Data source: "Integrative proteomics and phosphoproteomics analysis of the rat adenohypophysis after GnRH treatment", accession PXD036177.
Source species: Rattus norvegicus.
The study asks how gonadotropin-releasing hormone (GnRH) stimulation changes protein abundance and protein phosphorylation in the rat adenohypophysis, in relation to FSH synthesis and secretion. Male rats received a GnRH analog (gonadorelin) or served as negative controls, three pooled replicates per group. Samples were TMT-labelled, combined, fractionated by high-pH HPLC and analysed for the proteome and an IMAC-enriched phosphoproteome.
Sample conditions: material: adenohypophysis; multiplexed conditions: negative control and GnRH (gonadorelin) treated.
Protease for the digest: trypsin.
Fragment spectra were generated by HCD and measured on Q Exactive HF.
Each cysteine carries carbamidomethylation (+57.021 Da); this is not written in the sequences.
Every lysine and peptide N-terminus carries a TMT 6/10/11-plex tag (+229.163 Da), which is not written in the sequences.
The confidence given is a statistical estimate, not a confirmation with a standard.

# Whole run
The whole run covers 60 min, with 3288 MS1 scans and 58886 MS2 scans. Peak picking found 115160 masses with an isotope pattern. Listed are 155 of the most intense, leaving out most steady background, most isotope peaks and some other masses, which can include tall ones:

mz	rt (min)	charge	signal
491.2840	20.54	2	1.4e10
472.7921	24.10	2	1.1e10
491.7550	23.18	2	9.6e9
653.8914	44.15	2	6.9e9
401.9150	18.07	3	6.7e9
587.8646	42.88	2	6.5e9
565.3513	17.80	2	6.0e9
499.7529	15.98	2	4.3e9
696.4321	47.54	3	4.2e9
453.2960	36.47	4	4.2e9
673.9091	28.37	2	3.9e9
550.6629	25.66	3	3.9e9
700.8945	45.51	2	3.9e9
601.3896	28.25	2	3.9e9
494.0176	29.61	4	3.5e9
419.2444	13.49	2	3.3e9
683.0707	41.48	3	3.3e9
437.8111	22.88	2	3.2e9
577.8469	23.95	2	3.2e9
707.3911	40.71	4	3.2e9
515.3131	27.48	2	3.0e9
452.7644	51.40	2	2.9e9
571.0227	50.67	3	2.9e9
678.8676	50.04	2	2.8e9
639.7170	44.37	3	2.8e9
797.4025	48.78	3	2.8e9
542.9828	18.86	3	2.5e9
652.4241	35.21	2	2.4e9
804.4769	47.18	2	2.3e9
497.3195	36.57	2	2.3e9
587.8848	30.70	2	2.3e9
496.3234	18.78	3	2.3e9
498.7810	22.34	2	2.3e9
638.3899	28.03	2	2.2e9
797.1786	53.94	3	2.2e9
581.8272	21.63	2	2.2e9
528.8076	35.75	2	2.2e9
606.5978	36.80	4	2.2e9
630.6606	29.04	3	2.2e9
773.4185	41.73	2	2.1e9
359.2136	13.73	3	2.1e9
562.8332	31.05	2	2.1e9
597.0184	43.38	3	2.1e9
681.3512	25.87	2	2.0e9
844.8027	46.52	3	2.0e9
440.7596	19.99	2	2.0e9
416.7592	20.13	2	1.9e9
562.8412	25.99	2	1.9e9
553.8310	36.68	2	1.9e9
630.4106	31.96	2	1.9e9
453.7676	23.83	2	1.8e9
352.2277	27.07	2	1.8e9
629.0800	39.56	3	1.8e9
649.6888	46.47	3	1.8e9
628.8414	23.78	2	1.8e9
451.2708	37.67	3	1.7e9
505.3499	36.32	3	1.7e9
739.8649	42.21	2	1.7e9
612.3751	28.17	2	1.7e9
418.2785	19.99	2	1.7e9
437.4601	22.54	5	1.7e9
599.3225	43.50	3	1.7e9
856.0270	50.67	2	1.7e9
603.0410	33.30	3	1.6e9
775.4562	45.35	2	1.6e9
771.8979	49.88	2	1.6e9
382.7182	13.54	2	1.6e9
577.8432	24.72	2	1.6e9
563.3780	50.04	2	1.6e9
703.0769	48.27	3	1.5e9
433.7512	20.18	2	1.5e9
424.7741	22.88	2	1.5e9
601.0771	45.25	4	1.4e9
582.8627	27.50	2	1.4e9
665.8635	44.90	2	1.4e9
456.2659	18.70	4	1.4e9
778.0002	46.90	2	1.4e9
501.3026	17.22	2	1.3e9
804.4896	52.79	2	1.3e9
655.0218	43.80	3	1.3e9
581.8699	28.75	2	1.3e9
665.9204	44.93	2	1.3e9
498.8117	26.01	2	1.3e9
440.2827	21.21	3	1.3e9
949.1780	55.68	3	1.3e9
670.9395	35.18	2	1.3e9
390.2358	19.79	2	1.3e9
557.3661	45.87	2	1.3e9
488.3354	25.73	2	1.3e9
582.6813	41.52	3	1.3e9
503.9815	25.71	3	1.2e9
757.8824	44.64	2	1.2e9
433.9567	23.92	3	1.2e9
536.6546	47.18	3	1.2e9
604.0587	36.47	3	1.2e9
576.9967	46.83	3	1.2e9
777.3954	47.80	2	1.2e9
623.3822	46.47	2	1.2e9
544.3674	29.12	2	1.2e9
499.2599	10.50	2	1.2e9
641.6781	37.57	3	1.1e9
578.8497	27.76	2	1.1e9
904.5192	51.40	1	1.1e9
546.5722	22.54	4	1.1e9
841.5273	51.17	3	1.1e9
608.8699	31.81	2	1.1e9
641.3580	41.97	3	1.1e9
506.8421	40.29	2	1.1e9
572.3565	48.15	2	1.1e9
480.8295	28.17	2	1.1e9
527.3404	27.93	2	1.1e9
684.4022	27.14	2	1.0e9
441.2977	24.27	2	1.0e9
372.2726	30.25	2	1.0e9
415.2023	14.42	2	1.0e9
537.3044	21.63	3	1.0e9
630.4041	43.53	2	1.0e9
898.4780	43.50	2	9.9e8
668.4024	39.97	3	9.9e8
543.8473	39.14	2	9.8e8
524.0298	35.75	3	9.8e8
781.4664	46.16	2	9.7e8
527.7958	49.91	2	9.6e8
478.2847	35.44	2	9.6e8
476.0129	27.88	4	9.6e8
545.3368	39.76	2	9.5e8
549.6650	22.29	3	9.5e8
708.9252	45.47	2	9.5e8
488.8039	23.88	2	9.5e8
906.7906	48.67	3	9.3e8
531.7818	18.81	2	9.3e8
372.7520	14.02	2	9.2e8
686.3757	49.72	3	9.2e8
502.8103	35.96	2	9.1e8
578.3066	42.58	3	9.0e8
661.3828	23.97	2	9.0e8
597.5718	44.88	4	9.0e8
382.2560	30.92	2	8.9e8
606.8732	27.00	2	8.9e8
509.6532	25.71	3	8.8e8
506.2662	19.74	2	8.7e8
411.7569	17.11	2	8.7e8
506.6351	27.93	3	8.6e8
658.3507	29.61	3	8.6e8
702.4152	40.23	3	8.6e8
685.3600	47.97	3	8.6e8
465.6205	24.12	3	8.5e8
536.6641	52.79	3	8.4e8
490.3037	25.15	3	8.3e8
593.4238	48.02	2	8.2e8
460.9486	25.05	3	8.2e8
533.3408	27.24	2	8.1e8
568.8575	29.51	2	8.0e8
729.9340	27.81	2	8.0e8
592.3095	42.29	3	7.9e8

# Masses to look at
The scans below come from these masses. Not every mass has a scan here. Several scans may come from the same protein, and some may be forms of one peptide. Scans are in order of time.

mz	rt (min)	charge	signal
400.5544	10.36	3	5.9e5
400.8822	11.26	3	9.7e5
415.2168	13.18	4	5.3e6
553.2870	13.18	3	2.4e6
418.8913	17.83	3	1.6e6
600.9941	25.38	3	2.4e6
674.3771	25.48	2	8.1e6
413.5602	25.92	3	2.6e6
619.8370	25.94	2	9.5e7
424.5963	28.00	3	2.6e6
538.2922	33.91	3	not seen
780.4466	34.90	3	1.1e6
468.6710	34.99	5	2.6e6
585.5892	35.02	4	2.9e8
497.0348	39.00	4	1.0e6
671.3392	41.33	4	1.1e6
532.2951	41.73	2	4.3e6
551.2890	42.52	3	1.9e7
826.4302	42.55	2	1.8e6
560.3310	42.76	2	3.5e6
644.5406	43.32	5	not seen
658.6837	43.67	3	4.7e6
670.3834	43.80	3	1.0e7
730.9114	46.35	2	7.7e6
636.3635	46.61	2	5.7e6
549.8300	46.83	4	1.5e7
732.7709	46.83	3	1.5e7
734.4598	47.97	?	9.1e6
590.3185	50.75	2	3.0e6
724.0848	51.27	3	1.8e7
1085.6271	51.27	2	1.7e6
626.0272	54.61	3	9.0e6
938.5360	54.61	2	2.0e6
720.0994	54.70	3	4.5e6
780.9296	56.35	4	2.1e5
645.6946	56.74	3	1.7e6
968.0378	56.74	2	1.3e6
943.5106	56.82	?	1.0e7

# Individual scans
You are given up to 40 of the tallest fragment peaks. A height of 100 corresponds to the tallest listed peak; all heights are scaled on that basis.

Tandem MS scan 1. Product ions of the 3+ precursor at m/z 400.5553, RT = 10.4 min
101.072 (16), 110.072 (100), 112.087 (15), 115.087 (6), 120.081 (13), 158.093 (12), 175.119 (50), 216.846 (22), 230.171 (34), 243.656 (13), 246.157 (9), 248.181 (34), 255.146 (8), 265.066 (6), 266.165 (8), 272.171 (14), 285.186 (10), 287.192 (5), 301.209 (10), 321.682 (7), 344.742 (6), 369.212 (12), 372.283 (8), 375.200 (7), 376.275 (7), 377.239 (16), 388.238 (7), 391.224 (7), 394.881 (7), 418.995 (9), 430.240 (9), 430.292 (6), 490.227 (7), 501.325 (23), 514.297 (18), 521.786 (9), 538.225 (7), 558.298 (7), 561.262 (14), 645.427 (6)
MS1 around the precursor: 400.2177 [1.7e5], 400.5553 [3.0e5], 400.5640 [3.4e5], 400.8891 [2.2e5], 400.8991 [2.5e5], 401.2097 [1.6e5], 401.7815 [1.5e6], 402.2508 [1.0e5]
Putative peptide: FHQQGTPR
Confidence: 0.99
Protein: Lamin-B1 (Lmnb1, P70615)
Marked peaks:
175.119 → y1
272.171 → y2
430.240 → y4
558.298 → y5
377.239 → b1
514.297 → b2
321.682 → b3 2+
158.093 → y1-NH3
255.146 → y2-NH3
394.881 → p-NH3 3+
101.072 → immonium Q
110.072 → immonium H
112.087 → immonium R-NH3
120.081 → immonium F
230.171 → whole tag

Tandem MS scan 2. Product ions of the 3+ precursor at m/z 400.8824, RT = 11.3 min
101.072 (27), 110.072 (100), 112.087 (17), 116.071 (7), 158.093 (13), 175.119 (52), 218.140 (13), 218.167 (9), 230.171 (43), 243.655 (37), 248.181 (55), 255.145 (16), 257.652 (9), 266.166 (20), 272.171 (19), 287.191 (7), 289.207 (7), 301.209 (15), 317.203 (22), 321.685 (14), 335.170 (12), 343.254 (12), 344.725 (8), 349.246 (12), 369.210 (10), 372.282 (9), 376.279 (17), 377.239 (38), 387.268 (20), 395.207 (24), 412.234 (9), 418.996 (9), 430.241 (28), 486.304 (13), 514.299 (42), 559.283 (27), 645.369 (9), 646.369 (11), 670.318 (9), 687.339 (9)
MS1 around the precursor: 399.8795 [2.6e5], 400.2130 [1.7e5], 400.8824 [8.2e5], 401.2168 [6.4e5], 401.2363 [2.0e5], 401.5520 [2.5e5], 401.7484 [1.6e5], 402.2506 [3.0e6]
Compared with scan 1, the neutral mass is about 0.98 Da heavier. The peaks in common include that scan's b1, b2, b3 2+, y1, y2 and y4. Shifted by that mass: scan 1's y5 to 559.283.
Putative peptide: FHQQ[Deamidated]GTPR
Confidence: 0.99
Protein: Lamin-B1 (Lmnb1, P70615)
Marked peaks:
175.119 → y1
272.171 → y2
430.241 → y4
559.283 → y5
687.339 → y6
377.239 → b1
514.299 → b2
257.652 → b2 2+
321.685 → b3 2+
158.093 → y1-NH3
255.145 → y2-NH3
412.234 → y4-H2O
670.318 → y6-NH3
335.170 → y6-H2O 2+
349.246 → a1
486.304 → a2
395.207 → p-NH3 3+
101.072 → immonium Q
110.072 → immonium H
112.087 → immonium R-NH3
230.171 → whole tag

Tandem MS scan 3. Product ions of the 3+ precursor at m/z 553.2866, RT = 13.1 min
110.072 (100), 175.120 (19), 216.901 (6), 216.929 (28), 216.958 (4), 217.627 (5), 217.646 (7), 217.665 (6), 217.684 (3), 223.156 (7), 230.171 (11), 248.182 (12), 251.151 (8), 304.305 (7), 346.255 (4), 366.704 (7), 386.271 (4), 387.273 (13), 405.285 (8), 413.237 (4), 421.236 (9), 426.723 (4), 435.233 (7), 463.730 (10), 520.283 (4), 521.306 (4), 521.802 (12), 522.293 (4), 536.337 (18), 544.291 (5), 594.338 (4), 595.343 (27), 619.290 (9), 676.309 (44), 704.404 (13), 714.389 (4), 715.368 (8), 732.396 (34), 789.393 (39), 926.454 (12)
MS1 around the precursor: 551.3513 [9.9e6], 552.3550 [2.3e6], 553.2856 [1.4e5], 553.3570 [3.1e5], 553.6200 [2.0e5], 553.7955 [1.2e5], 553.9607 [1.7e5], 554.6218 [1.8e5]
Putative peptide: GPPNHHLGPMSER
Confidence: 0.99
Protein: WD repeat domain 33 (Wdr33, A0ABK0M9S0)
Marked peaks:
175.120 → y1
619.290 → y5
676.309 → y6
789.393 → y7
926.454 → y8
463.730 → y8 2+
595.343 → b4
732.396 → b5
366.704 → b5 2+
435.233 → b6 2+
520.283 → b8 2+
714.389 → b5-H2O
715.368 → b5-NH3
426.723 → b6-NH3 2+
704.404 → a5
223.156 → internal-HL-CO
251.151 → internal-HL
110.072 → immonium H
230.171 → whole tag

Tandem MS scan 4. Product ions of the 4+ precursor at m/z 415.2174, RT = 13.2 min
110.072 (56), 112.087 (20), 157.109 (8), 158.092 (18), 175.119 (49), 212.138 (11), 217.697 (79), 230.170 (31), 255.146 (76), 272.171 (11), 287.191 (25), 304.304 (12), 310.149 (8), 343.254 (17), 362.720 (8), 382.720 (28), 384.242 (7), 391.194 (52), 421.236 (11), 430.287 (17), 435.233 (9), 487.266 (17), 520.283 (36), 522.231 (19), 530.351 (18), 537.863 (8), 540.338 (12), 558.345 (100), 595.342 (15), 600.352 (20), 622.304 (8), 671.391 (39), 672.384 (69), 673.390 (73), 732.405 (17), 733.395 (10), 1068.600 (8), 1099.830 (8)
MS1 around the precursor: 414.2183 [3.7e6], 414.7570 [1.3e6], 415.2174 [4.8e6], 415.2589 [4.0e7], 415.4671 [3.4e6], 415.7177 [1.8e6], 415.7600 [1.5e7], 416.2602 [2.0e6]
The same neutral mass as scan 3, in a different charge state and at about the same time. The peaks in common include that scan's b4, b5, b6 2+, b8 2+ and y1.
Putative peptide: GPPNHHLGPMSER
Confidence: 0.99
Protein: WD repeat domain 33 (Wdr33, A0ABK0M9S0)
Marked peaks:
175.119 → y1
391.194 → y3
522.231 → y4
310.149 → y5 2+
287.191 → b1
384.242 → b2
595.342 → b4
732.405 → b5
435.233 → b6 2+
520.283 → b8 2+
157.109 → y1-H2O
158.092 → y1-NH3
110.072 → immonium H
112.087 → immonium R-NH3
230.170 → whole tag

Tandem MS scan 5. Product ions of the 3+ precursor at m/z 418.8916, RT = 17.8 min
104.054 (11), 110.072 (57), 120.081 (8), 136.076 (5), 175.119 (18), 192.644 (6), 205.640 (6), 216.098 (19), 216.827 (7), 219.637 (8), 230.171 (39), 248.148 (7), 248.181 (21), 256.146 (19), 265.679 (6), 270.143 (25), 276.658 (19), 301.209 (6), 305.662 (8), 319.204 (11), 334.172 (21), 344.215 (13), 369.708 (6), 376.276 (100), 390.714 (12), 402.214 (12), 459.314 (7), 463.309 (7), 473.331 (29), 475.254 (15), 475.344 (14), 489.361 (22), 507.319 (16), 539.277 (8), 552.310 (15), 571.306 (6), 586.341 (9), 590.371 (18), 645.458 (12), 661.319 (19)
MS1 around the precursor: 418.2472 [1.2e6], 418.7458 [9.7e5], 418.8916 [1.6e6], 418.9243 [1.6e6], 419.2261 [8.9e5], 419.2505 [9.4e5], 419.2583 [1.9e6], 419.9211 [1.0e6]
Putative peptide: NMADAM[Oxidation]K
Confidence: 0.95
Protein: ATP-citrate synthase (Acly, P16638)
Marked peaks:
376.276 → y1
390.714 → y5 2+
344.215 → b1
475.254 → b2
661.319 → b4
459.314 → y2-CH4SO
104.054 → immonium M
230.171 → whole tag

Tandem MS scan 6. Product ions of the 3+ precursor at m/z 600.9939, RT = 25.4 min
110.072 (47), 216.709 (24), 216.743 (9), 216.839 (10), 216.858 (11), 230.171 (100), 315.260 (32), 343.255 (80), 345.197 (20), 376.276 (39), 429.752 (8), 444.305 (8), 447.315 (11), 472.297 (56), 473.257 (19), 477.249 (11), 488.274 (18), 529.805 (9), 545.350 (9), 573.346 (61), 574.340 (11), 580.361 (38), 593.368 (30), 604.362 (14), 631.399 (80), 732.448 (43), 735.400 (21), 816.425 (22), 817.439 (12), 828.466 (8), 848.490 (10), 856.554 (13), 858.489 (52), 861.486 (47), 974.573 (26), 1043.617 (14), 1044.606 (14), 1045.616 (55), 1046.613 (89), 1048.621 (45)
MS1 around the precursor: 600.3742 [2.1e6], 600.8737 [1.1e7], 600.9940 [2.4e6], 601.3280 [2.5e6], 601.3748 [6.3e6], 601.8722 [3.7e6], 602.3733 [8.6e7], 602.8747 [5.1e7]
Putative peptide: ACINQHLMNNK
Confidence: 0.90
Protein: E3 ubiquitin-protein ligase RNF123 (Rnf123, D3ZXK7)
Marked peaks:
376.276 → y1
604.362 → y3
735.400 → y4
848.490 → y5
816.425 → b5
477.249 → b6 2+
110.072 → immonium H
230.171 → whole tag

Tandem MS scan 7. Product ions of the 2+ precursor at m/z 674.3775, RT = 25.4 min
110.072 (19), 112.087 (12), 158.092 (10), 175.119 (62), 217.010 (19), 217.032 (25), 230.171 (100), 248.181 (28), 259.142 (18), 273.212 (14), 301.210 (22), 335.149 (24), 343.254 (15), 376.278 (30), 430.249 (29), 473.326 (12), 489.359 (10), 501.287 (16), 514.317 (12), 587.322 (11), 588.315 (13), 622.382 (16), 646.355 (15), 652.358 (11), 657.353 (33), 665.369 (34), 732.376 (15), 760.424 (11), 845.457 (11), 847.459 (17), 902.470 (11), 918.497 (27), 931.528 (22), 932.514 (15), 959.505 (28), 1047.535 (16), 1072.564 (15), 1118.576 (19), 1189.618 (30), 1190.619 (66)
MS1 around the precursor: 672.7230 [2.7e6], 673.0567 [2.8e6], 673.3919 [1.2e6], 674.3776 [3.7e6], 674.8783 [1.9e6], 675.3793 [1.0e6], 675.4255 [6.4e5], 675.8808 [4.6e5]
Putative peptide: AEASGSLGGLTR
Confidence: 0.99
Protein: Threonine--tRNA ligase, mitochondrial (Tars2, Q68FW7)
Marked peaks:
175.119 → y1
760.424 → y8
847.459 → y9
918.497 → y10
1047.535 → y11
301.210 → b1
430.249 → b2
501.287 → b3
588.315 → b4
732.376 → b6
845.457 → b7
902.470 → b8
959.505 → b9
1072.564 → b10
158.092 → y1-NH3
259.142 → y2-NH3
273.212 → a1
665.369 → p-H2O 2+
112.087 → immonium R-NH3
230.171 → whole tag

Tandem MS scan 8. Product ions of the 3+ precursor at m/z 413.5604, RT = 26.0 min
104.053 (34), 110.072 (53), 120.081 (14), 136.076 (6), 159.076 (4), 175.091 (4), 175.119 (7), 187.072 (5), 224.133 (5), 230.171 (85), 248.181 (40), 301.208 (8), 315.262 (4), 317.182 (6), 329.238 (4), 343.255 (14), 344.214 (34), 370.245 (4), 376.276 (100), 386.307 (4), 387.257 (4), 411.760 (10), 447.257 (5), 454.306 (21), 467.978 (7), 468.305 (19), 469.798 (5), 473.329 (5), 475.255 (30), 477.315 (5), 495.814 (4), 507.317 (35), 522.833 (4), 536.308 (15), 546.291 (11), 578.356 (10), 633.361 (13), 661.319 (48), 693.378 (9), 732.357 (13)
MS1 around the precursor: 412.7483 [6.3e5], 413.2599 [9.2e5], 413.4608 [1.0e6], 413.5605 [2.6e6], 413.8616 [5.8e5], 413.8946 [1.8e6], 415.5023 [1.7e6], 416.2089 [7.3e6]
Against scan 5, this peptide measures about 15.99 Da lighter. Shared peaks include that scan's b1, b2, b4 and y1.
Putative peptide: NMADAMK
Confidence: 0.99
Protein: ATP-citrate synthase (Acly, P16638)
Marked peaks:
376.276 → y1
507.317 → y2
578.356 → y3
693.378 → y4
344.214 → b1
475.255 → b2
546.291 → b3
661.319 → b4
732.357 → b5
447.257 → a2
159.076 → internal-AD-CO
187.072 → internal-AD
104.053 → immonium M
230.171 → whole tag

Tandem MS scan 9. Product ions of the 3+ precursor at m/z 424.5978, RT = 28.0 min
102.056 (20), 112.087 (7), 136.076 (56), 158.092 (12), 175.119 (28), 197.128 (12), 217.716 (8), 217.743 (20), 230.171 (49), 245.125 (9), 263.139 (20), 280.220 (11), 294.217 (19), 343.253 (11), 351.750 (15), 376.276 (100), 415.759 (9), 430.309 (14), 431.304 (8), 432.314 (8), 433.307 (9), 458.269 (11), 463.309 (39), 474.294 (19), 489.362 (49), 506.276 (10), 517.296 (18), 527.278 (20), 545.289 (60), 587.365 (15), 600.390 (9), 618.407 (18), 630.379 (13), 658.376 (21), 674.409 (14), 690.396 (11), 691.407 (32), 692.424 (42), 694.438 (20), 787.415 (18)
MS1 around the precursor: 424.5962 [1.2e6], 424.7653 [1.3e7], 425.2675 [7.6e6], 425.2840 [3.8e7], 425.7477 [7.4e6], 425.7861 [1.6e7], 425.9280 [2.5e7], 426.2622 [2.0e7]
Putative peptide: no peptide assigned

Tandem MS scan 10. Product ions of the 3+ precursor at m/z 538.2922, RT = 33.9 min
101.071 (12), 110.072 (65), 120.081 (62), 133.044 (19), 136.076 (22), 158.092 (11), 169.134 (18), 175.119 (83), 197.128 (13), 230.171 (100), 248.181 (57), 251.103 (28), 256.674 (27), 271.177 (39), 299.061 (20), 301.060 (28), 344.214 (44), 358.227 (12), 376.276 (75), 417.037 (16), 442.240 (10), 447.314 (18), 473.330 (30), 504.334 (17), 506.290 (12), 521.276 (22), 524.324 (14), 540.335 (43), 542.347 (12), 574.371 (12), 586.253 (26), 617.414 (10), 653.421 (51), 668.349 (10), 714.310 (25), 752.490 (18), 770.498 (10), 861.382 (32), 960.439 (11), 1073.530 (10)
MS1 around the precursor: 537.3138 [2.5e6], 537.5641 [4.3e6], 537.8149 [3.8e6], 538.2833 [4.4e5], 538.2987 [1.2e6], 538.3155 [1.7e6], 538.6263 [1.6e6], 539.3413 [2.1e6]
Putative peptide: NPVLVFQCNHR
Confidence: 0.99
Protein: E3 ubiquitin-protein ligase parkin (Prkn, Q9JK66)
Marked peaks:
175.119 → y1
586.253 → y4
714.310 → y5
861.382 → y6
1073.530 → y8
344.214 → b1
540.335 → b3
653.421 → b4
752.490 → b5
158.092 → y1-NH3
169.134 → internal-PV-CO
197.128 → internal-PV
101.071 → immonium Q
110.072 → immonium H
120.081 → immonium F
133.044 → immonium C(cam)
230.171 → whole tag

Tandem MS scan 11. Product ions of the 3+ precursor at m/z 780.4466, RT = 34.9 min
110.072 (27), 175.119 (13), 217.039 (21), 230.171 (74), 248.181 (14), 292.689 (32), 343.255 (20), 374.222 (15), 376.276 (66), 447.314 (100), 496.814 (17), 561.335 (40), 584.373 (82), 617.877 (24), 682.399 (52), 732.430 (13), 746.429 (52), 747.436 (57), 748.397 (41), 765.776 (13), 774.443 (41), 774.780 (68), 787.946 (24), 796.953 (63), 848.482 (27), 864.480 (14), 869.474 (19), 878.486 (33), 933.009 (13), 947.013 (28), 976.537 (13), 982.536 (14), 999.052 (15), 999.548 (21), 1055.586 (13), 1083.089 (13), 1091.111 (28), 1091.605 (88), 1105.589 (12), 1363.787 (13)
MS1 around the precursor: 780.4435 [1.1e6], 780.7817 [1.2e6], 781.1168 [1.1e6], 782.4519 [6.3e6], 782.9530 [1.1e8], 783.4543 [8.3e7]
Putative peptide: LYKEELEQTYHAK
Confidence: 0.99
Protein: Lamin-B1 (Lmnb1, P70615)
Marked peaks:
376.276 → y1
447.314 → y2
584.373 → y3
292.689 → y3 2+
747.436 → y4
374.222 → y4 2+
848.482 → y5
976.537 → y6
1105.589 → y7
999.052 → y12 2+
343.255 → b1
496.814 → b4 2+
561.335 → b5 2+
617.877 → b6 2+
1363.787 → b7
682.399 → b7 2+
746.429 → b8 2+
796.953 → b9 2+
878.486 → b10 2+
947.013 → b11 2+
982.536 → b12 2+
787.946 → b9-H2O 2+
869.474 → b10-H2O 2+
774.443 → p-H2O 3+
110.072 → immonium H
230.171 → whole tag
774.780 → p-H2O 3+ iso1
999.548 → y12 2+ iso1

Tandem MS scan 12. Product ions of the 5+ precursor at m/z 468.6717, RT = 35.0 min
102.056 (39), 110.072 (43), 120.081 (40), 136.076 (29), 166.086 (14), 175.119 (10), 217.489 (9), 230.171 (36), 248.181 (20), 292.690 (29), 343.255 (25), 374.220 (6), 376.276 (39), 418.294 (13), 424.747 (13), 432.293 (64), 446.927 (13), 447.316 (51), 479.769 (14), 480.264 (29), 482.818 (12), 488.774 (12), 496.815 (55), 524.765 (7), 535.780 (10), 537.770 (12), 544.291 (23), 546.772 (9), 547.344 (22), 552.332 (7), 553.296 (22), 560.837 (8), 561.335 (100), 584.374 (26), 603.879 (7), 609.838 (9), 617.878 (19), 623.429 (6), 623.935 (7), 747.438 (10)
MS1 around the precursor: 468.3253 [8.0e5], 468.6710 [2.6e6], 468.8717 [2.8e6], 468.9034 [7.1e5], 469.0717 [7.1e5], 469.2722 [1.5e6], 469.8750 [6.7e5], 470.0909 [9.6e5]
The same neutral mass as scan 11, in a different charge state and at about the same time. The peaks in common include scan 11's b5 2+, b6 2+, y1, y2, y3, y3 2+, y4 and y4 2+.
Putative peptide: LYKEELEQTYHAK
Confidence: 0.99
Protein: Lamin-B1 (Lmnb1, P70615)
Marked peaks:
376.276 → y1
447.316 → y2
584.374 → y3
292.690 → y3 2+
747.438 → y4
374.220 → y4 2+
424.747 → y5 2+
488.774 → y6 2+
553.296 → y7 2+
609.838 → y8 2+
343.255 → b1
432.293 → b3 2+
496.815 → b4 2+
561.335 → b5 2+
617.878 → b6 2+
479.769 → y6-H2O 2+
480.264 → y6-NH3 2+
544.291 → y7-H2O 2+
552.332 → b5-H2O 2+
102.056 → immonium E
110.072 → immonium H
136.076 → immonium Y
230.171 → whole tag

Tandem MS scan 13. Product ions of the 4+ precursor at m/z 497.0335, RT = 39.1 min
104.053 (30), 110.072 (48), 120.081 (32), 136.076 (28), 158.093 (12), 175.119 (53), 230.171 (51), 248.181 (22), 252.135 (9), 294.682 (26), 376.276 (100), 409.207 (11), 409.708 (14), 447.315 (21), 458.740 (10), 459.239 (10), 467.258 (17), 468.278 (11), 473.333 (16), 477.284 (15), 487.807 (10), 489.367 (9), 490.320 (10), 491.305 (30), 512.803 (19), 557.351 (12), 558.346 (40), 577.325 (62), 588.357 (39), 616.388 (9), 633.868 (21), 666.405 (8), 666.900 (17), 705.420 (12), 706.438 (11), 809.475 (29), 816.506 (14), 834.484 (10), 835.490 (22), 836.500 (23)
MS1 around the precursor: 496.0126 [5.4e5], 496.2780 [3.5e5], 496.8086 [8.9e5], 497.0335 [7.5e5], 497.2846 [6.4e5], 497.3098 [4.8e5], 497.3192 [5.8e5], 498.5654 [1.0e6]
Putative peptide: SSVLVTHAELMPDK
Confidence: 0.99
Protein: Dmx-like 2 (Dmxl2, F1M3W5)
Marked peaks:
376.276 → y1
491.305 → y2
588.357 → y3
294.682 → y3 2+
616.388 → b4
816.506 → b6
477.284 → b7 2+
512.803 → b8 2+
577.325 → b9 2+
633.868 → b10 2+
468.278 → b7-H2O 2+
104.053 → immonium M
110.072 → immonium H
230.171 → whole tag

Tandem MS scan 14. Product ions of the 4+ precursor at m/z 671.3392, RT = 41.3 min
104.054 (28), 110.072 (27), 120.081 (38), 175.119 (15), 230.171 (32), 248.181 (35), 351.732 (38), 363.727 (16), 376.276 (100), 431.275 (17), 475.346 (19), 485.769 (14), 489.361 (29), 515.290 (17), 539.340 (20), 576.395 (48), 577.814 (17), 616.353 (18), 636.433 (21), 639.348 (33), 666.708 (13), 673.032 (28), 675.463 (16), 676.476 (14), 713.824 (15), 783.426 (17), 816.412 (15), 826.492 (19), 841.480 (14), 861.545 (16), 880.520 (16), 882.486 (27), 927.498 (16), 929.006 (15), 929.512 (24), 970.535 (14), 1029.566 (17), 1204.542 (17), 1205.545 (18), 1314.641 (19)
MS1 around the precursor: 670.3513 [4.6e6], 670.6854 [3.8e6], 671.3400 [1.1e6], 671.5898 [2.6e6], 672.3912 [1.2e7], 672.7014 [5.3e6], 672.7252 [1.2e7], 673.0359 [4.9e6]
Putative peptide: RGHNEMDEPMFTQPLMYK
Confidence: 0.60
Protein: 2-oxoglutarate dehydrogenase-like, mitochondrial (Ogdhl, D3ZQD3), if the peptide is right
Marked peaks:
376.276 → y1
539.340 → y2
880.520 → y5
713.824 → b10 2+
104.054 → immonium M
110.072 → immonium H
120.081 → immonium F
230.171 → whole tag

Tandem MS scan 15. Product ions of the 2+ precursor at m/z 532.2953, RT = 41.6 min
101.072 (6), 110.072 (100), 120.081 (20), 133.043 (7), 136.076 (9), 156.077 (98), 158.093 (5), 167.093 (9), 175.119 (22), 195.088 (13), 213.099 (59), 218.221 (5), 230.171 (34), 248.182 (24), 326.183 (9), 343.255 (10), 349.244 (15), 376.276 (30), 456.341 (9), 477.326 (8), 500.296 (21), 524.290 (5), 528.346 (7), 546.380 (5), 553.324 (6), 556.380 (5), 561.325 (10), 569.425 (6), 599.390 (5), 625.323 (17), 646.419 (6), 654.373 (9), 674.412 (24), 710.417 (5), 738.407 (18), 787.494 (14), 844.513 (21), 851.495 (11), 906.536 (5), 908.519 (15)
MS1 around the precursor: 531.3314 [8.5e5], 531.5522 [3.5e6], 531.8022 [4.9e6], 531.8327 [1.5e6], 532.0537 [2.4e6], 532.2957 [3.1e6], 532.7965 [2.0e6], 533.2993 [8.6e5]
Putative peptide: FM[Oxidation]TLLGH
Confidence: 0.95
Protein: 2-oxoglutarate dehydrogenase-like, mitochondrial (Ogdhl, D3ZQD3)
Marked peaks:
156.077 → y1
213.099 → y2
326.183 → y3
625.323 → b3
738.407 → b4
851.495 → b5
908.519 → b6
195.088 → y2-H2O
561.325 → b3-CH4SO
674.412 → b4-CH4SO
787.494 → b5-CH4SO
844.513 → b6-CH4SO
349.244 → a1
710.417 → a4
500.296 → p-CH4SO 2+
110.072 → immonium H
120.081 → immonium F
230.171 → whole tag

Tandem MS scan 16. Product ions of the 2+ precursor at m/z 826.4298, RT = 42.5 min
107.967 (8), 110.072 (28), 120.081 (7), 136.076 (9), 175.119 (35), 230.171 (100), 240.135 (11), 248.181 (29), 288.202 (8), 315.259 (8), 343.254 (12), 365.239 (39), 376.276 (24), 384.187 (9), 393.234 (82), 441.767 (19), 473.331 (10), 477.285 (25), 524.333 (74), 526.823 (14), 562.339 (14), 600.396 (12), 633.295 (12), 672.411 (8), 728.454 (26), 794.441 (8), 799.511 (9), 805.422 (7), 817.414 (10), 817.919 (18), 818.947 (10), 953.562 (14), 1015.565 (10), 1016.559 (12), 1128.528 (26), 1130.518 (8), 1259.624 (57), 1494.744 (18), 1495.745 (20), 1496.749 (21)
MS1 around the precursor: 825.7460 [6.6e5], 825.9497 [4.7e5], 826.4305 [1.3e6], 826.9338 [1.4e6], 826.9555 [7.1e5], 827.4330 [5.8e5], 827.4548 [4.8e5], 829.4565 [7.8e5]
Putative peptide: YPGSTFMDHVLR
Confidence: 0.90
Protein: ATP-citrate synthase (Acly, P16638)
Marked peaks:
175.119 → y1
288.202 → y2
524.333 → y4
1259.624 → y11
393.234 → b1
1128.528 → b8
633.295 → b9 2+
365.239 → a1
817.414 → p-H2O 2+
817.919 → p-NH3 2+
110.072 → immonium H
120.081 → immonium F
136.076 → immonium Y
230.171 → whole tag

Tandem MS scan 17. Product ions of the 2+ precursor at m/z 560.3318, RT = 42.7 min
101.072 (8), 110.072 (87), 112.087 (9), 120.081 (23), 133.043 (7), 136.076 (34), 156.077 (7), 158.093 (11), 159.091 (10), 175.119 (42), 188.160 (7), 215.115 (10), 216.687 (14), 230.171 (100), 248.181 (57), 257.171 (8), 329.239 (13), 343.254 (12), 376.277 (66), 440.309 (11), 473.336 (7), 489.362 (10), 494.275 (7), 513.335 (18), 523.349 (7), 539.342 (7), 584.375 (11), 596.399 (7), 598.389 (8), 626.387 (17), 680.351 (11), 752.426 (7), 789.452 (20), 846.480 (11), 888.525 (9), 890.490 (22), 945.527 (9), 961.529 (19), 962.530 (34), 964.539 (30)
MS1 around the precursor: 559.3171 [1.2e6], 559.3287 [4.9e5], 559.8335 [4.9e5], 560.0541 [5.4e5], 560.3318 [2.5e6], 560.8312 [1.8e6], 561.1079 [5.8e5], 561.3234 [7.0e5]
Putative peptide: PIWYVGR
Confidence: 0.99
Protein: 2-oxoglutarate dehydrogenase-like, mitochondrial (Ogdhl, D3ZQD3)
Marked peaks:
175.119 → y1
494.275 → y4
680.351 → y5
440.309 → b2
626.387 → b3
789.452 → b4
888.525 → b5
158.093 → y1-NH3
215.115 → y2-NH3
598.389 → a3
112.087 → immonium R-NH3
136.076 → immonium Y
159.091 → immonium W
230.171 → whole tag

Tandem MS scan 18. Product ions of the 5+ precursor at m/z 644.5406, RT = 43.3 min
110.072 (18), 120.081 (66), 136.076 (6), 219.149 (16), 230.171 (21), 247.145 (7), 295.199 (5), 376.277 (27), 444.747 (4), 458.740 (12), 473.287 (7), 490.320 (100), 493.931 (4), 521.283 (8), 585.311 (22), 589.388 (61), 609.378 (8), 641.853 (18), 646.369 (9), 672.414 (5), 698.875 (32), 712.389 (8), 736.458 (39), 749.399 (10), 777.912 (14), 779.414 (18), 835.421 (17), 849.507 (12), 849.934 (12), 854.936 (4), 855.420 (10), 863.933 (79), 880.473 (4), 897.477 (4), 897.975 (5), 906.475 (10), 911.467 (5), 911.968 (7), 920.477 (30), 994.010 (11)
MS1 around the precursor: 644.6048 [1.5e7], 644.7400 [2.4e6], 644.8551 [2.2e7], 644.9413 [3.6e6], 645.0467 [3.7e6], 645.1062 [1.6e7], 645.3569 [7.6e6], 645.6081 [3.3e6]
Putative peptide: VATYDHIGPNVCM[Oxidation]GDHKPVFLAFR
Confidence: 0.60
Protein: Inositol polyphosphate-5-phosphatase A (Inpp5a, D3ZZX1), if the peptide is right
Marked peaks:
849.507 → y7
672.414 → y9 2+
911.968 → y13 2+
779.414 → b5
458.740 → b6 2+
698.875 → b11 2+
110.072 → immonium H
120.081 → immonium F
136.076 → immonium Y
230.171 → whole tag

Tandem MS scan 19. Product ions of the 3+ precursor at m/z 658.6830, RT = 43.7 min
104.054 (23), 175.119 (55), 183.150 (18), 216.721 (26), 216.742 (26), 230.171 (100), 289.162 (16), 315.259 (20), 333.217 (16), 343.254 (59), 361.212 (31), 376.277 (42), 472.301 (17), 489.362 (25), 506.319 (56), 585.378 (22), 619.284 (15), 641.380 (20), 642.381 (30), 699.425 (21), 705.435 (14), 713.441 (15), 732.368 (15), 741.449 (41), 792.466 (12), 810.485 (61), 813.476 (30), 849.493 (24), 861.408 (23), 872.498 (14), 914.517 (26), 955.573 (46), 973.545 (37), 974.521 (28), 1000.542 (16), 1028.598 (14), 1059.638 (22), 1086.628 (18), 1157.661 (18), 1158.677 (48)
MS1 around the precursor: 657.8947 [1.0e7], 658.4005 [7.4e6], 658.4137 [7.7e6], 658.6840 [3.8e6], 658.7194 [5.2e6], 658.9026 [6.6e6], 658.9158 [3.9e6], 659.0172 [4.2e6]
Putative peptide: NIGAGVMQIEISQDNR
Confidence: 0.98
Protein: Dmx-like 2 (Dmxl2, F1M3W5)
Marked peaks:
175.119 → y1
289.162 → y2
619.284 → y5
732.368 → y6
861.408 → y7
642.381 → b5
741.449 → b6
872.498 → b7
1000.542 → b8
104.054 → immonium M
230.171 → whole tag
Apparently also in the isolation window: EIINNTPLGSSELK, charge 3, m/z 658.39; its peaks: y1 376.277, b2 472.301, y2 489.362, b4 699.425, y4 705.435, y5 792.466, b5 813.476, y6 849.493, b6 914.517

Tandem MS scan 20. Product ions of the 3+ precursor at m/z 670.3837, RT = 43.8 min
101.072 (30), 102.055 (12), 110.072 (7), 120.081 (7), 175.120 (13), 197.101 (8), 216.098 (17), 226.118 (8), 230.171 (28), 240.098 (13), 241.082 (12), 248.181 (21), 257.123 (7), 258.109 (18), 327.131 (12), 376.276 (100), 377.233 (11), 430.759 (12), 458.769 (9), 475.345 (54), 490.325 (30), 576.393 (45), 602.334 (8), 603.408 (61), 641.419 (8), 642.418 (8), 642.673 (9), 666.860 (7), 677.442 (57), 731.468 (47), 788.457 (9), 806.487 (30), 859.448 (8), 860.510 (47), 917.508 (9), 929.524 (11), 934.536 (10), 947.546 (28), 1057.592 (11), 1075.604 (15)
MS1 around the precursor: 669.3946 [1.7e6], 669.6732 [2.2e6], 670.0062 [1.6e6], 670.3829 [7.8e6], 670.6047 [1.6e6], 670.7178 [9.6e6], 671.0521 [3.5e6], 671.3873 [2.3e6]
Putative peptide: FLLQESQQETTVK
Confidence: 0.99
Protein: Dmx-like 2 (Dmxl2, F1M3W5)
Marked peaks:
376.276 → y1
475.345 → y2
576.393 → y3
677.442 → y4
806.487 → y5
934.536 → y6
490.325 → b2
603.408 → b3
731.468 → b4
860.510 → b5
947.546 → b6
1075.604 → b7
917.508 → y6-NH3
458.769 → y6-H2O 2+
929.524 → b6-H2O
1057.592 → b7-H2O
216.098 → internal-SQ
240.098 → internal-QE-H2O
257.123 → internal-QQ
258.109 → internal-QE
101.072 → immonium Q
102.055 → immonium E
120.081 → immonium F
230.171 → whole tag

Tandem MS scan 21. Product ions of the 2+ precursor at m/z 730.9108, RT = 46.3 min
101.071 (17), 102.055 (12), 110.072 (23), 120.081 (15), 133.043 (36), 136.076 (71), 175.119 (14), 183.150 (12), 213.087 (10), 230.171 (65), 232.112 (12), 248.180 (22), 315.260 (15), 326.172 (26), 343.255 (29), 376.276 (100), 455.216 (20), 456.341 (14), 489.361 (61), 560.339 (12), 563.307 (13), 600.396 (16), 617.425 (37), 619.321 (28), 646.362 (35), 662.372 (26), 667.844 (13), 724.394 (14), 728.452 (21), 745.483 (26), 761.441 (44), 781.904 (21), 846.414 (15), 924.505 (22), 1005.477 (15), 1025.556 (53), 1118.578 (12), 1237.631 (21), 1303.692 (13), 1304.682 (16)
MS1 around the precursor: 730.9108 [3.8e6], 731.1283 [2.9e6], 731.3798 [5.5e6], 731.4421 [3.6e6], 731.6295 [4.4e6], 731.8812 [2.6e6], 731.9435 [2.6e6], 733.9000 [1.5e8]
Putative peptide: LLGVLAESCGGR
Confidence: 0.90
Protein: Threonine--tRNA ligase, mitochondrial (Tars2, Q68FW7)
Marked peaks:
175.119 → y1
1005.477 → y10
1118.578 → y11
343.255 → b1
456.341 → b2
315.260 → a1
102.055 → immonium E
133.043 → immonium C(cam)
230.171 → whole tag

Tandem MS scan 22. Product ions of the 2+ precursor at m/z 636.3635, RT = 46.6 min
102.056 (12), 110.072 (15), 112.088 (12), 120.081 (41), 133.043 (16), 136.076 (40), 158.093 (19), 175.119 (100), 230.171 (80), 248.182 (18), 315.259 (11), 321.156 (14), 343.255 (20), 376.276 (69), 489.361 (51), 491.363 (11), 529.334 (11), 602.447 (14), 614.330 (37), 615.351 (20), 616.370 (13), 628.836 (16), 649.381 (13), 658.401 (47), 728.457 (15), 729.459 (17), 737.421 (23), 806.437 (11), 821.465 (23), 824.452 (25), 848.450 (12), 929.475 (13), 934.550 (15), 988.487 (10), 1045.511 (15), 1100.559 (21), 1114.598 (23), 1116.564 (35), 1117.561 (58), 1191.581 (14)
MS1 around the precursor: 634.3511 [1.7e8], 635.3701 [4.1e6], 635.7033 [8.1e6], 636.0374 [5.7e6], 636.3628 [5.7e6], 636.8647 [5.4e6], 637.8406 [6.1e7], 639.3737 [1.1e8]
Putative peptide: LLSDYLYR
Confidence: 0.99
Protein: E3 ubiquitin-protein ligase RNF123 (Rnf123, D3ZXK7)
Marked peaks:
175.119 → y1
614.330 → y4
929.475 → y7
343.255 → b1
658.401 → b4
821.465 → b5
934.550 → b6
158.093 → y1-NH3
321.156 → y2-NH3
315.259 → a1
112.088 → immonium R-NH3
136.076 → immonium Y
230.171 → whole tag

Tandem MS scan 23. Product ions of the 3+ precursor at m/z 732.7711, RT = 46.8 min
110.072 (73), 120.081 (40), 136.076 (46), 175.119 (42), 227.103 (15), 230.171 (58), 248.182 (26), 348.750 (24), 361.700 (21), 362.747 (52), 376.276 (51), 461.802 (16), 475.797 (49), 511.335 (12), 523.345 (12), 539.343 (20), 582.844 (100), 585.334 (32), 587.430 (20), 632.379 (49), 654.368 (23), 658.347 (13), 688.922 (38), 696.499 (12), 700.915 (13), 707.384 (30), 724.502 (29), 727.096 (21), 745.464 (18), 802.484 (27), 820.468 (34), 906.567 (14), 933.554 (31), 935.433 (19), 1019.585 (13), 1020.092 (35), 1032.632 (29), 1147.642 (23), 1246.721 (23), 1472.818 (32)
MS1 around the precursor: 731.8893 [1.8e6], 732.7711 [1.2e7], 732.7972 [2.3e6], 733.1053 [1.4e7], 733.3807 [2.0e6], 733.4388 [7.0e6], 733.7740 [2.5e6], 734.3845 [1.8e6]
Putative peptide: KHPEVDVLINFASLR
Confidence: 0.99
Protein: ATP-citrate synthase (Acly, P16638)
Marked peaks:
175.119 → y1
707.384 → y6
820.468 → y7
933.554 → y8
1032.632 → y9
1147.642 → y10
1246.721 → y11
1472.818 → y13
587.430 → b1
362.747 → b2 2+
475.797 → b4 2+
582.844 → b6 2+
632.379 → b7 2+
688.922 → b8 2+
745.464 → b9 2+
802.484 → b10 2+
696.499 → a2
727.096 → p-NH3 3+
227.103 → internal-PE
110.072 → immonium H
120.081 → immonium F
230.171 → whole tag

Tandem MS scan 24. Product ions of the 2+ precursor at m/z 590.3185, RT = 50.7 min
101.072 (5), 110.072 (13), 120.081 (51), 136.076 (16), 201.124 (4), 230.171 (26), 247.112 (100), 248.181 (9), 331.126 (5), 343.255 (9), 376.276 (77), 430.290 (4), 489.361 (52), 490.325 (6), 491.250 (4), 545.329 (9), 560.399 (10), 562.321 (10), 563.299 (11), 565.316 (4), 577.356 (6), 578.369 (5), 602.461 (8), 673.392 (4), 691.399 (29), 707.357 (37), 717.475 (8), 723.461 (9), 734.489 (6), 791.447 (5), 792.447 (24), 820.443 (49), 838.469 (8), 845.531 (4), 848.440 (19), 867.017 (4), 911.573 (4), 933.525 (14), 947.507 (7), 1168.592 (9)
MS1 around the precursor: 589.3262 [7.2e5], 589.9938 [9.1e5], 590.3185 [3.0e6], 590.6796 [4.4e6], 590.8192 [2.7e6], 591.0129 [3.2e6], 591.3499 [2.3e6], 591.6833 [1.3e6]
Putative peptide: AFDSGIIPM
Confidence: 0.95
Protein: ATP-citrate synthase (Acly, P16638)
Marked peaks:
247.112 → y2
563.299 → b3
707.357 → b5
820.443 → b6
933.525 → b7
792.447 → a6
120.081 → immonium F
230.171 → whole tag

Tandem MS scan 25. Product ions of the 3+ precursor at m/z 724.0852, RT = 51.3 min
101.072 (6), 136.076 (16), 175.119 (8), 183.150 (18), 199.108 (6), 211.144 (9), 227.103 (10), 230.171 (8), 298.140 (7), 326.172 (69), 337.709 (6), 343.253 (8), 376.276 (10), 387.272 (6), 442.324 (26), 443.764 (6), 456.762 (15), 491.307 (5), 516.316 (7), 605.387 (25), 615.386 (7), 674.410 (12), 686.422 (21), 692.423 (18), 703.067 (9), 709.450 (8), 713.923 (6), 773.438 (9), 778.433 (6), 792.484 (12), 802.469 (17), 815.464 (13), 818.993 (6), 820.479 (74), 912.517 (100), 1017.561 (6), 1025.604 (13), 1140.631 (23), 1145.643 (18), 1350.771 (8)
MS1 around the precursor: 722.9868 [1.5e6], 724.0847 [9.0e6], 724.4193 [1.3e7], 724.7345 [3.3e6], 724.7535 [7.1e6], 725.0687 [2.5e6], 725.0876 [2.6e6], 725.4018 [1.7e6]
Putative peptide: LVYSQPLDLPEAVEVIR
Confidence: 0.99
Protein: Dmx-like 2 (Dmxl2, F1M3W5)
Marked peaks:
175.119 → y1
387.272 → y3
516.316 → y4
615.386 → y5
686.422 → y6
815.464 → y7
912.517 → y8
456.762 → y8 2+
1025.604 → y9
1140.631 → y10
1350.771 → y12
343.253 → b1
442.324 → b2
605.387 → b3
692.423 → b4
820.479 → b5
1145.643 → b8
674.410 → b4-H2O
802.469 → b5-H2O
792.484 → a5
183.150 → internal-PL-CO
199.108 → internal-PE-CO
211.144 → internal-PL
227.103 → internal-PE
298.140 → internal-PEA
326.172 → internal-PLD
101.072 → immonium Q
136.076 → immonium Y
230.171 → whole tag

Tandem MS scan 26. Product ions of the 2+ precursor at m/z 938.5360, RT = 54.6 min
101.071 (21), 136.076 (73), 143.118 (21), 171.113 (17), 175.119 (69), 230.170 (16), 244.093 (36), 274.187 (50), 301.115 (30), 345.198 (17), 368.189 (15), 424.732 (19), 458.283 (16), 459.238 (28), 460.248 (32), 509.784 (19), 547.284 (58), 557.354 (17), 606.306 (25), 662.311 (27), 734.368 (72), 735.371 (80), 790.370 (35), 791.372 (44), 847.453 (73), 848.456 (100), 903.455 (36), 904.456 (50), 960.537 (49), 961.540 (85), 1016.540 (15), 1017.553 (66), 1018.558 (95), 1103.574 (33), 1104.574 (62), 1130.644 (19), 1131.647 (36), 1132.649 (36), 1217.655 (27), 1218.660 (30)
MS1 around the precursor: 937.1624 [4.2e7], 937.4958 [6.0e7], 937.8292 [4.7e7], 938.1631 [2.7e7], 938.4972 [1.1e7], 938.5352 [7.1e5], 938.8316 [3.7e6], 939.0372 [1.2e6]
Putative peptide: DLVSSLTSGLLTIGDR
Confidence: 0.90
Protein: ATP-citrate synthase (Acly, P16638)
Marked peaks:
175.119 → y1
460.248 → y4
345.198 → b1
458.283 → b2
557.354 → b3
230.170 → whole tag
Apparently also in the isolation window: NDFQLIGIQDGYLSLLQDSGEVR, charge 3, m/z 937.16; its peaks: y2 274.187, b2 459.238, y5 547.284, b3 606.306, y6 662.311, b4 734.368, y7 790.370, b5 847.453, y8 903.455, b6 960.537, y9 1016.540, b7 1017.553, y10 1103.574, b8 1130.644

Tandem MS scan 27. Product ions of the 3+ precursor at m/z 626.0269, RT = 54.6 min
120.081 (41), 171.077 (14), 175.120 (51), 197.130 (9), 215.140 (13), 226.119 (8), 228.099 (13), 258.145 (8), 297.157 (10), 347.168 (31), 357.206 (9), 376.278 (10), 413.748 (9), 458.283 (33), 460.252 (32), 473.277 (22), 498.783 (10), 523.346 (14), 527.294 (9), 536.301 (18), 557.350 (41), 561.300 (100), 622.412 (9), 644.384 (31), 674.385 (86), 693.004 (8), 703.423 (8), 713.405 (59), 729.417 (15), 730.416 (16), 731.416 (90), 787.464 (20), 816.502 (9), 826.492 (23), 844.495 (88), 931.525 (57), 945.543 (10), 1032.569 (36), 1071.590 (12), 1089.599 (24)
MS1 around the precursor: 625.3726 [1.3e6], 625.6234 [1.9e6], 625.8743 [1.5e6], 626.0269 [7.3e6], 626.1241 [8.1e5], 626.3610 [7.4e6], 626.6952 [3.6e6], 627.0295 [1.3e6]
The same neutral mass as scan 26, in a different charge state and at about the same time. Recurring here: scan 26's b2, b3, y1 and y4.
Putative peptide: DLVSSLTSGLLTIGDR
Confidence: 0.99
Protein: ATP-citrate synthase (Acly, P16638)
Marked peaks:
175.120 → y1
347.168 → y3
460.252 → y4
561.300 → y5
674.385 → y6
787.464 → y7
931.525 → y9
458.283 → b2
557.350 → b3
644.384 → b4
731.416 → b5
844.495 → b6
945.543 → b7
1032.569 → b8
1089.599 → b9
413.748 → y8-H2O 2+
713.405 → b5-H2O
826.492 → b6-H2O
1071.590 → b9-H2O
703.423 → a5
816.502 → a6
197.130 → internal-LT-H2O
215.140 → internal-LT
258.145 → internal-SGL

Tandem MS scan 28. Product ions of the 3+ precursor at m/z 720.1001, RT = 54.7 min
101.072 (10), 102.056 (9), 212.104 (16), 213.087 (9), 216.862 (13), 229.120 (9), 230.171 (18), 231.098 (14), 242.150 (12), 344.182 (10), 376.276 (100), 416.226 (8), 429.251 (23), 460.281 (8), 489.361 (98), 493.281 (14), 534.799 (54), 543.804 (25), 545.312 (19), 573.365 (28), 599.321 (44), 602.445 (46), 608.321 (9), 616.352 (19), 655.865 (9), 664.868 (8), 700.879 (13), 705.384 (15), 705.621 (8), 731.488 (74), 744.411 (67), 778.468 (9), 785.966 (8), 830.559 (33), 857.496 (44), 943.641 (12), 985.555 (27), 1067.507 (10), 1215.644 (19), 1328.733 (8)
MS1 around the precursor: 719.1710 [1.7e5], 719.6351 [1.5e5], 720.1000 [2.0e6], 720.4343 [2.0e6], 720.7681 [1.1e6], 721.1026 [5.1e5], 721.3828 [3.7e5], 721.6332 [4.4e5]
Putative peptide: ISN[Deamidated]AQLQTELVEILK
Confidence: 0.95
Protein: Cullin-5 (Cul5, Q9JJ31)
Marked peaks:
376.276 → y1
489.361 → y2
602.445 → y3
731.488 → y4
830.559 → y5
943.641 → y6
545.312 → b3
616.352 → b4
744.411 → b5
857.496 → b6
985.555 → b7
1215.644 → b9
1328.733 → b10
599.321 → b4-NH3
213.087 → internal-TE-H2O
229.120 → internal-VE
231.098 → internal-TE
242.150 → internal-QL
344.182 → internal-TEL
101.072 → immonium Q
102.056 → immonium E
230.171 → whole tag

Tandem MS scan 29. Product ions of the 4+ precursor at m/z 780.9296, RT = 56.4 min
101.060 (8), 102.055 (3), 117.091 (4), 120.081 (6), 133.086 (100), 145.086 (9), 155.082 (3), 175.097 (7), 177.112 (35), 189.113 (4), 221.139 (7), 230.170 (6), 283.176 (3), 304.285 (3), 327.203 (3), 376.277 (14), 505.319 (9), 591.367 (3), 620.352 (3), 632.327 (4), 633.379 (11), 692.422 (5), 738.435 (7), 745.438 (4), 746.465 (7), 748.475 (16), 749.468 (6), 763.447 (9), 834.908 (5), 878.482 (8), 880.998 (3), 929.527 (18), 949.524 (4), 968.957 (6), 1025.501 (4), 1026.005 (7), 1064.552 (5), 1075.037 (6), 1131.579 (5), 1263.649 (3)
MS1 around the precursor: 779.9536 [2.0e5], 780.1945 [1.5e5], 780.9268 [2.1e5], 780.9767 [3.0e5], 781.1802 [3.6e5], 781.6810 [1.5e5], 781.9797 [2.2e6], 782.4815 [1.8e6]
Putative peptide: ITFTGEADQAPGVEPGDIVLLLQEK plus a sodium ion in place of a proton (+21.982 Da), site not determined
Confidence: 0.40
Protein: a variant or close relative of DnaJ homolog subfamily A member 2 (Dnaja2, O35824), if the peptide is right
Marked peaks:
376.277 → y1
505.319 → y2
633.379 → y3
746.465 → y4
880.998 → y14 2+
929.527 → y15 2+
591.367 → b3
692.422 → b4
878.482 → b6
949.524 → b7
1064.552 → b8
1263.649 → b10
102.055 → immonium E
120.081 → immonium F
230.170 → whole tag

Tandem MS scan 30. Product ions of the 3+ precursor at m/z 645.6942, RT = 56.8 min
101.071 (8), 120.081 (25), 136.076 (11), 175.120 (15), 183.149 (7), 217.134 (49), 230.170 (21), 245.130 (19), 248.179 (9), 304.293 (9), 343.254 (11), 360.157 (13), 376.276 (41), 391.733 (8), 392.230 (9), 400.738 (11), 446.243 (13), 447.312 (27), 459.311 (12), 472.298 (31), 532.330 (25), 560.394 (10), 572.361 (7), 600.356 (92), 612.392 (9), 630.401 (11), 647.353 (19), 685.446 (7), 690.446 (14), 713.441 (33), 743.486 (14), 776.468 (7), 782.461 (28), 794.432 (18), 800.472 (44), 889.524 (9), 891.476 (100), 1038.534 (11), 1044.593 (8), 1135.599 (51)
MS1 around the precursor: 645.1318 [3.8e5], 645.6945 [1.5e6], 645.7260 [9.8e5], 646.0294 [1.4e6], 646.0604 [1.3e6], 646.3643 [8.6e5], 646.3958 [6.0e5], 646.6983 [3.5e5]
Putative peptide: LEQISPFPFDLIMR
Confidence: 0.99
Protein: 2-oxoglutarate dehydrogenase-like, mitochondrial (Ogdhl, D3ZQD3)
Marked peaks:
175.120 → y1
532.330 → y4
647.353 → y5
794.432 → y6
891.476 → y7
446.243 → y7 2+
1038.534 → y8
1135.599 → y9
343.254 → b1
472.298 → b2
600.356 → b3
713.441 → b4
800.472 → b5
1044.593 → b7
782.461 → b5-H2O
572.361 → a3
685.446 → a4
217.134 → internal-PF-CO
245.130 → internal-PF
360.157 → internal-PFD
101.071 → immonium Q
120.081 → immonium F
230.170 → whole tag
Apparently also in the isolation window: SLLSLPNTDYIQLLSEIAK, charge 4, m/z 644.88; its peaks: y1 376.276, y2 447.312, y3 560.394, b4 630.401, b5 743.486, y5 776.468

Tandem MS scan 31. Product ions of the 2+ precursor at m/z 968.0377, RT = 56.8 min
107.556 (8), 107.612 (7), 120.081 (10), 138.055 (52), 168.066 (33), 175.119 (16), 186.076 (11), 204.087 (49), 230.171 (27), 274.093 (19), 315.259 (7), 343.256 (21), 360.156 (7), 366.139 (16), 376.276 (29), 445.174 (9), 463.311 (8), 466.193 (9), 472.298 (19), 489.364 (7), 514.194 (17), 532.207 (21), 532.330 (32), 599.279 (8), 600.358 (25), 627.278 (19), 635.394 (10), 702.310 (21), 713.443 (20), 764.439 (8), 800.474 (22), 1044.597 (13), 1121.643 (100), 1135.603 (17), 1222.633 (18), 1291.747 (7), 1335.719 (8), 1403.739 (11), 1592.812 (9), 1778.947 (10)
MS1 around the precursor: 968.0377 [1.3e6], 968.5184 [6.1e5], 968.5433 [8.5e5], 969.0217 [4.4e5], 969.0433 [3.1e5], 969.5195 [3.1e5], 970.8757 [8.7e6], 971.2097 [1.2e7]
Same neutral mass as scan 30, in a different charge state and at about the same time. Shared peaks include scan 30's b2, b3, b4, b5, b7, y1, y4 and y9.
Putative peptide: LEQISPFPFDLIMR
Confidence: 0.99
Protein: 2-oxoglutarate dehydrogenase-like, mitochondrial (Ogdhl, D3ZQD3)
Marked peaks:
175.119 → y1
532.330 → y4
1135.603 → y9
1222.633 → y10
1335.719 → y11
1592.812 → y13
343.256 → b1
472.298 → b2
600.358 → b3
713.443 → b4
800.474 → b5
1044.597 → b7
1403.739 → b10
315.259 → a1
360.156 → internal-PFD
120.081 → immonium F
230.171 → whole tag

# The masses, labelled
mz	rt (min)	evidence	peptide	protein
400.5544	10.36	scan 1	FHQQGTPR	Lmnb1
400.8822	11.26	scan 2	FHQQ[Deamidated]GTPR	Lmnb1
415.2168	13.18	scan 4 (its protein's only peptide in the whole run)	GPPNHHLGPMSER	Wdr33 (rests on one peptide)
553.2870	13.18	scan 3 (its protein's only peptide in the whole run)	GPPNHHLGPMSER	Wdr33 (rests on one peptide)
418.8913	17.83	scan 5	NMADAM[Oxidation]K	Acly
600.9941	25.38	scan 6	ACINQHLMNNK	Rnf123
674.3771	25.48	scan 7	AEASGSLGGLTR	Tars2
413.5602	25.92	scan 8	NMADAMK	Acly
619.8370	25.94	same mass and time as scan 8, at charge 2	NMADAMK	Acly
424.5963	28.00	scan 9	unassigned	-
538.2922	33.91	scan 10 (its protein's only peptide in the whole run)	NPVLVFQCNHR	Prkn (rests on one peptide)
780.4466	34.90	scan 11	LYKEELEQTYHAK	Lmnb1
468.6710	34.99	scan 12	LYKEELEQTYHAK	Lmnb1
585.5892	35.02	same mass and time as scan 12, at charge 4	LYKEELEQTYHAK	Lmnb1
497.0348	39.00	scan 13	SSVLVTHAELMPDK	Dmxl2
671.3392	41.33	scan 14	RGHNEMDEPMFTQPLMYK (uncertain)	Ogdhl, if the peptide is right
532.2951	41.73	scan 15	FM[Oxidation]TLLGH	Ogdhl
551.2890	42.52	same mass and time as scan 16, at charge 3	YPGSTFMDHVLR	Acly
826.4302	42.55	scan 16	YPGSTFMDHVLR	Acly
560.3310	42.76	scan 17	PIWYVGR	Ogdhl
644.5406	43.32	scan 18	VATYDHIGPNVCM[Oxidation]GDHKPVFLAFR (uncertain)	Inpp5a, if the peptide is right
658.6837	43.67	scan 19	NIGAGVMQIEISQDNR	Dmxl2
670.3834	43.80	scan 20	FLLQESQQETTVK	Dmxl2
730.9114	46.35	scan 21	LLGVLAESCGGR	Tars2
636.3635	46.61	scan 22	LLSDYLYR	Rnf123
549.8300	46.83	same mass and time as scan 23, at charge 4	KHPEVDVLINFASLR	Acly
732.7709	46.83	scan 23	KHPEVDVLINFASLR	Acly
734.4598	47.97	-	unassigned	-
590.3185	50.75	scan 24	AFDSGIIPM	Acly
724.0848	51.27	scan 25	LVYSQPLDLPEAVEVIR	Dmxl2
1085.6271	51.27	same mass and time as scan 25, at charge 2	LVYSQPLDLPEAVEVIR	Dmxl2
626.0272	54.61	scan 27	DLVSSLTSGLLTIGDR	Acly
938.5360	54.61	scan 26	DLVSSLTSGLLTIGDR	Acly
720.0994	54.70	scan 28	ISN[Deamidated]AQLQTELVEILK	Cul5
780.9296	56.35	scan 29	ITFTGEADQAPGVEPGDIVLLLQEK with a sodium ion in place of a proton (+21.982 Da) (unlocalised) (only a guess)	a variant or close relative of Dnaja2, if the peptide is right
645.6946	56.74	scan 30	LEQISPFPFDLIMR	Ogdhl
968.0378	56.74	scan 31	LEQISPFPFDLIMR	Ogdhl
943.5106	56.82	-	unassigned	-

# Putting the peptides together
- Scans 1, 2, 11 and 12: 2 peptides of Lamin-B1 (Lmnb1, P70615). These scans cover residues 259-271 and 571-578 of its 587 residues.
- Scans 5, 8, 16, 23, 24, 26 and 27: 5 peptides of ATP-citrate synthase (Acly, P16638). These scans cover residues 554-575, 691-702, 918-933 and 948-956 of its 1100 residues.
- Scans 6 and 22: 2 peptides of E3 ubiquitin-protein ligase RNF123 (Rnf123, D3ZXK7). These scans cover residues 34-41 and 1280-1290 of its 1318 residues.
- Scans 7 and 21: 2 peptides of Threonine--tRNA ligase, mitochondrial (Tars2, Q68FW7). These scans cover residues 444-455 and 600-611 of its 723 residues.
- Scans 13, 19, 20 and 25: 4 peptides of Dmx-like 2 (Dmxl2, F1M3W5). These scans cover residues 325-338, 978-994, 2178-2190 and 3012-3027 of its 3056 residues.
- Scans 15, 17, 30 and 31: 3 peptides of 2-oxoglutarate dehydrogenase-like, mitochondrial (Ogdhl, D3ZQD3). These scans cover residues 916-929, 959-965 and 968-974 of its 1010 residues. Scan 14 may belong here too.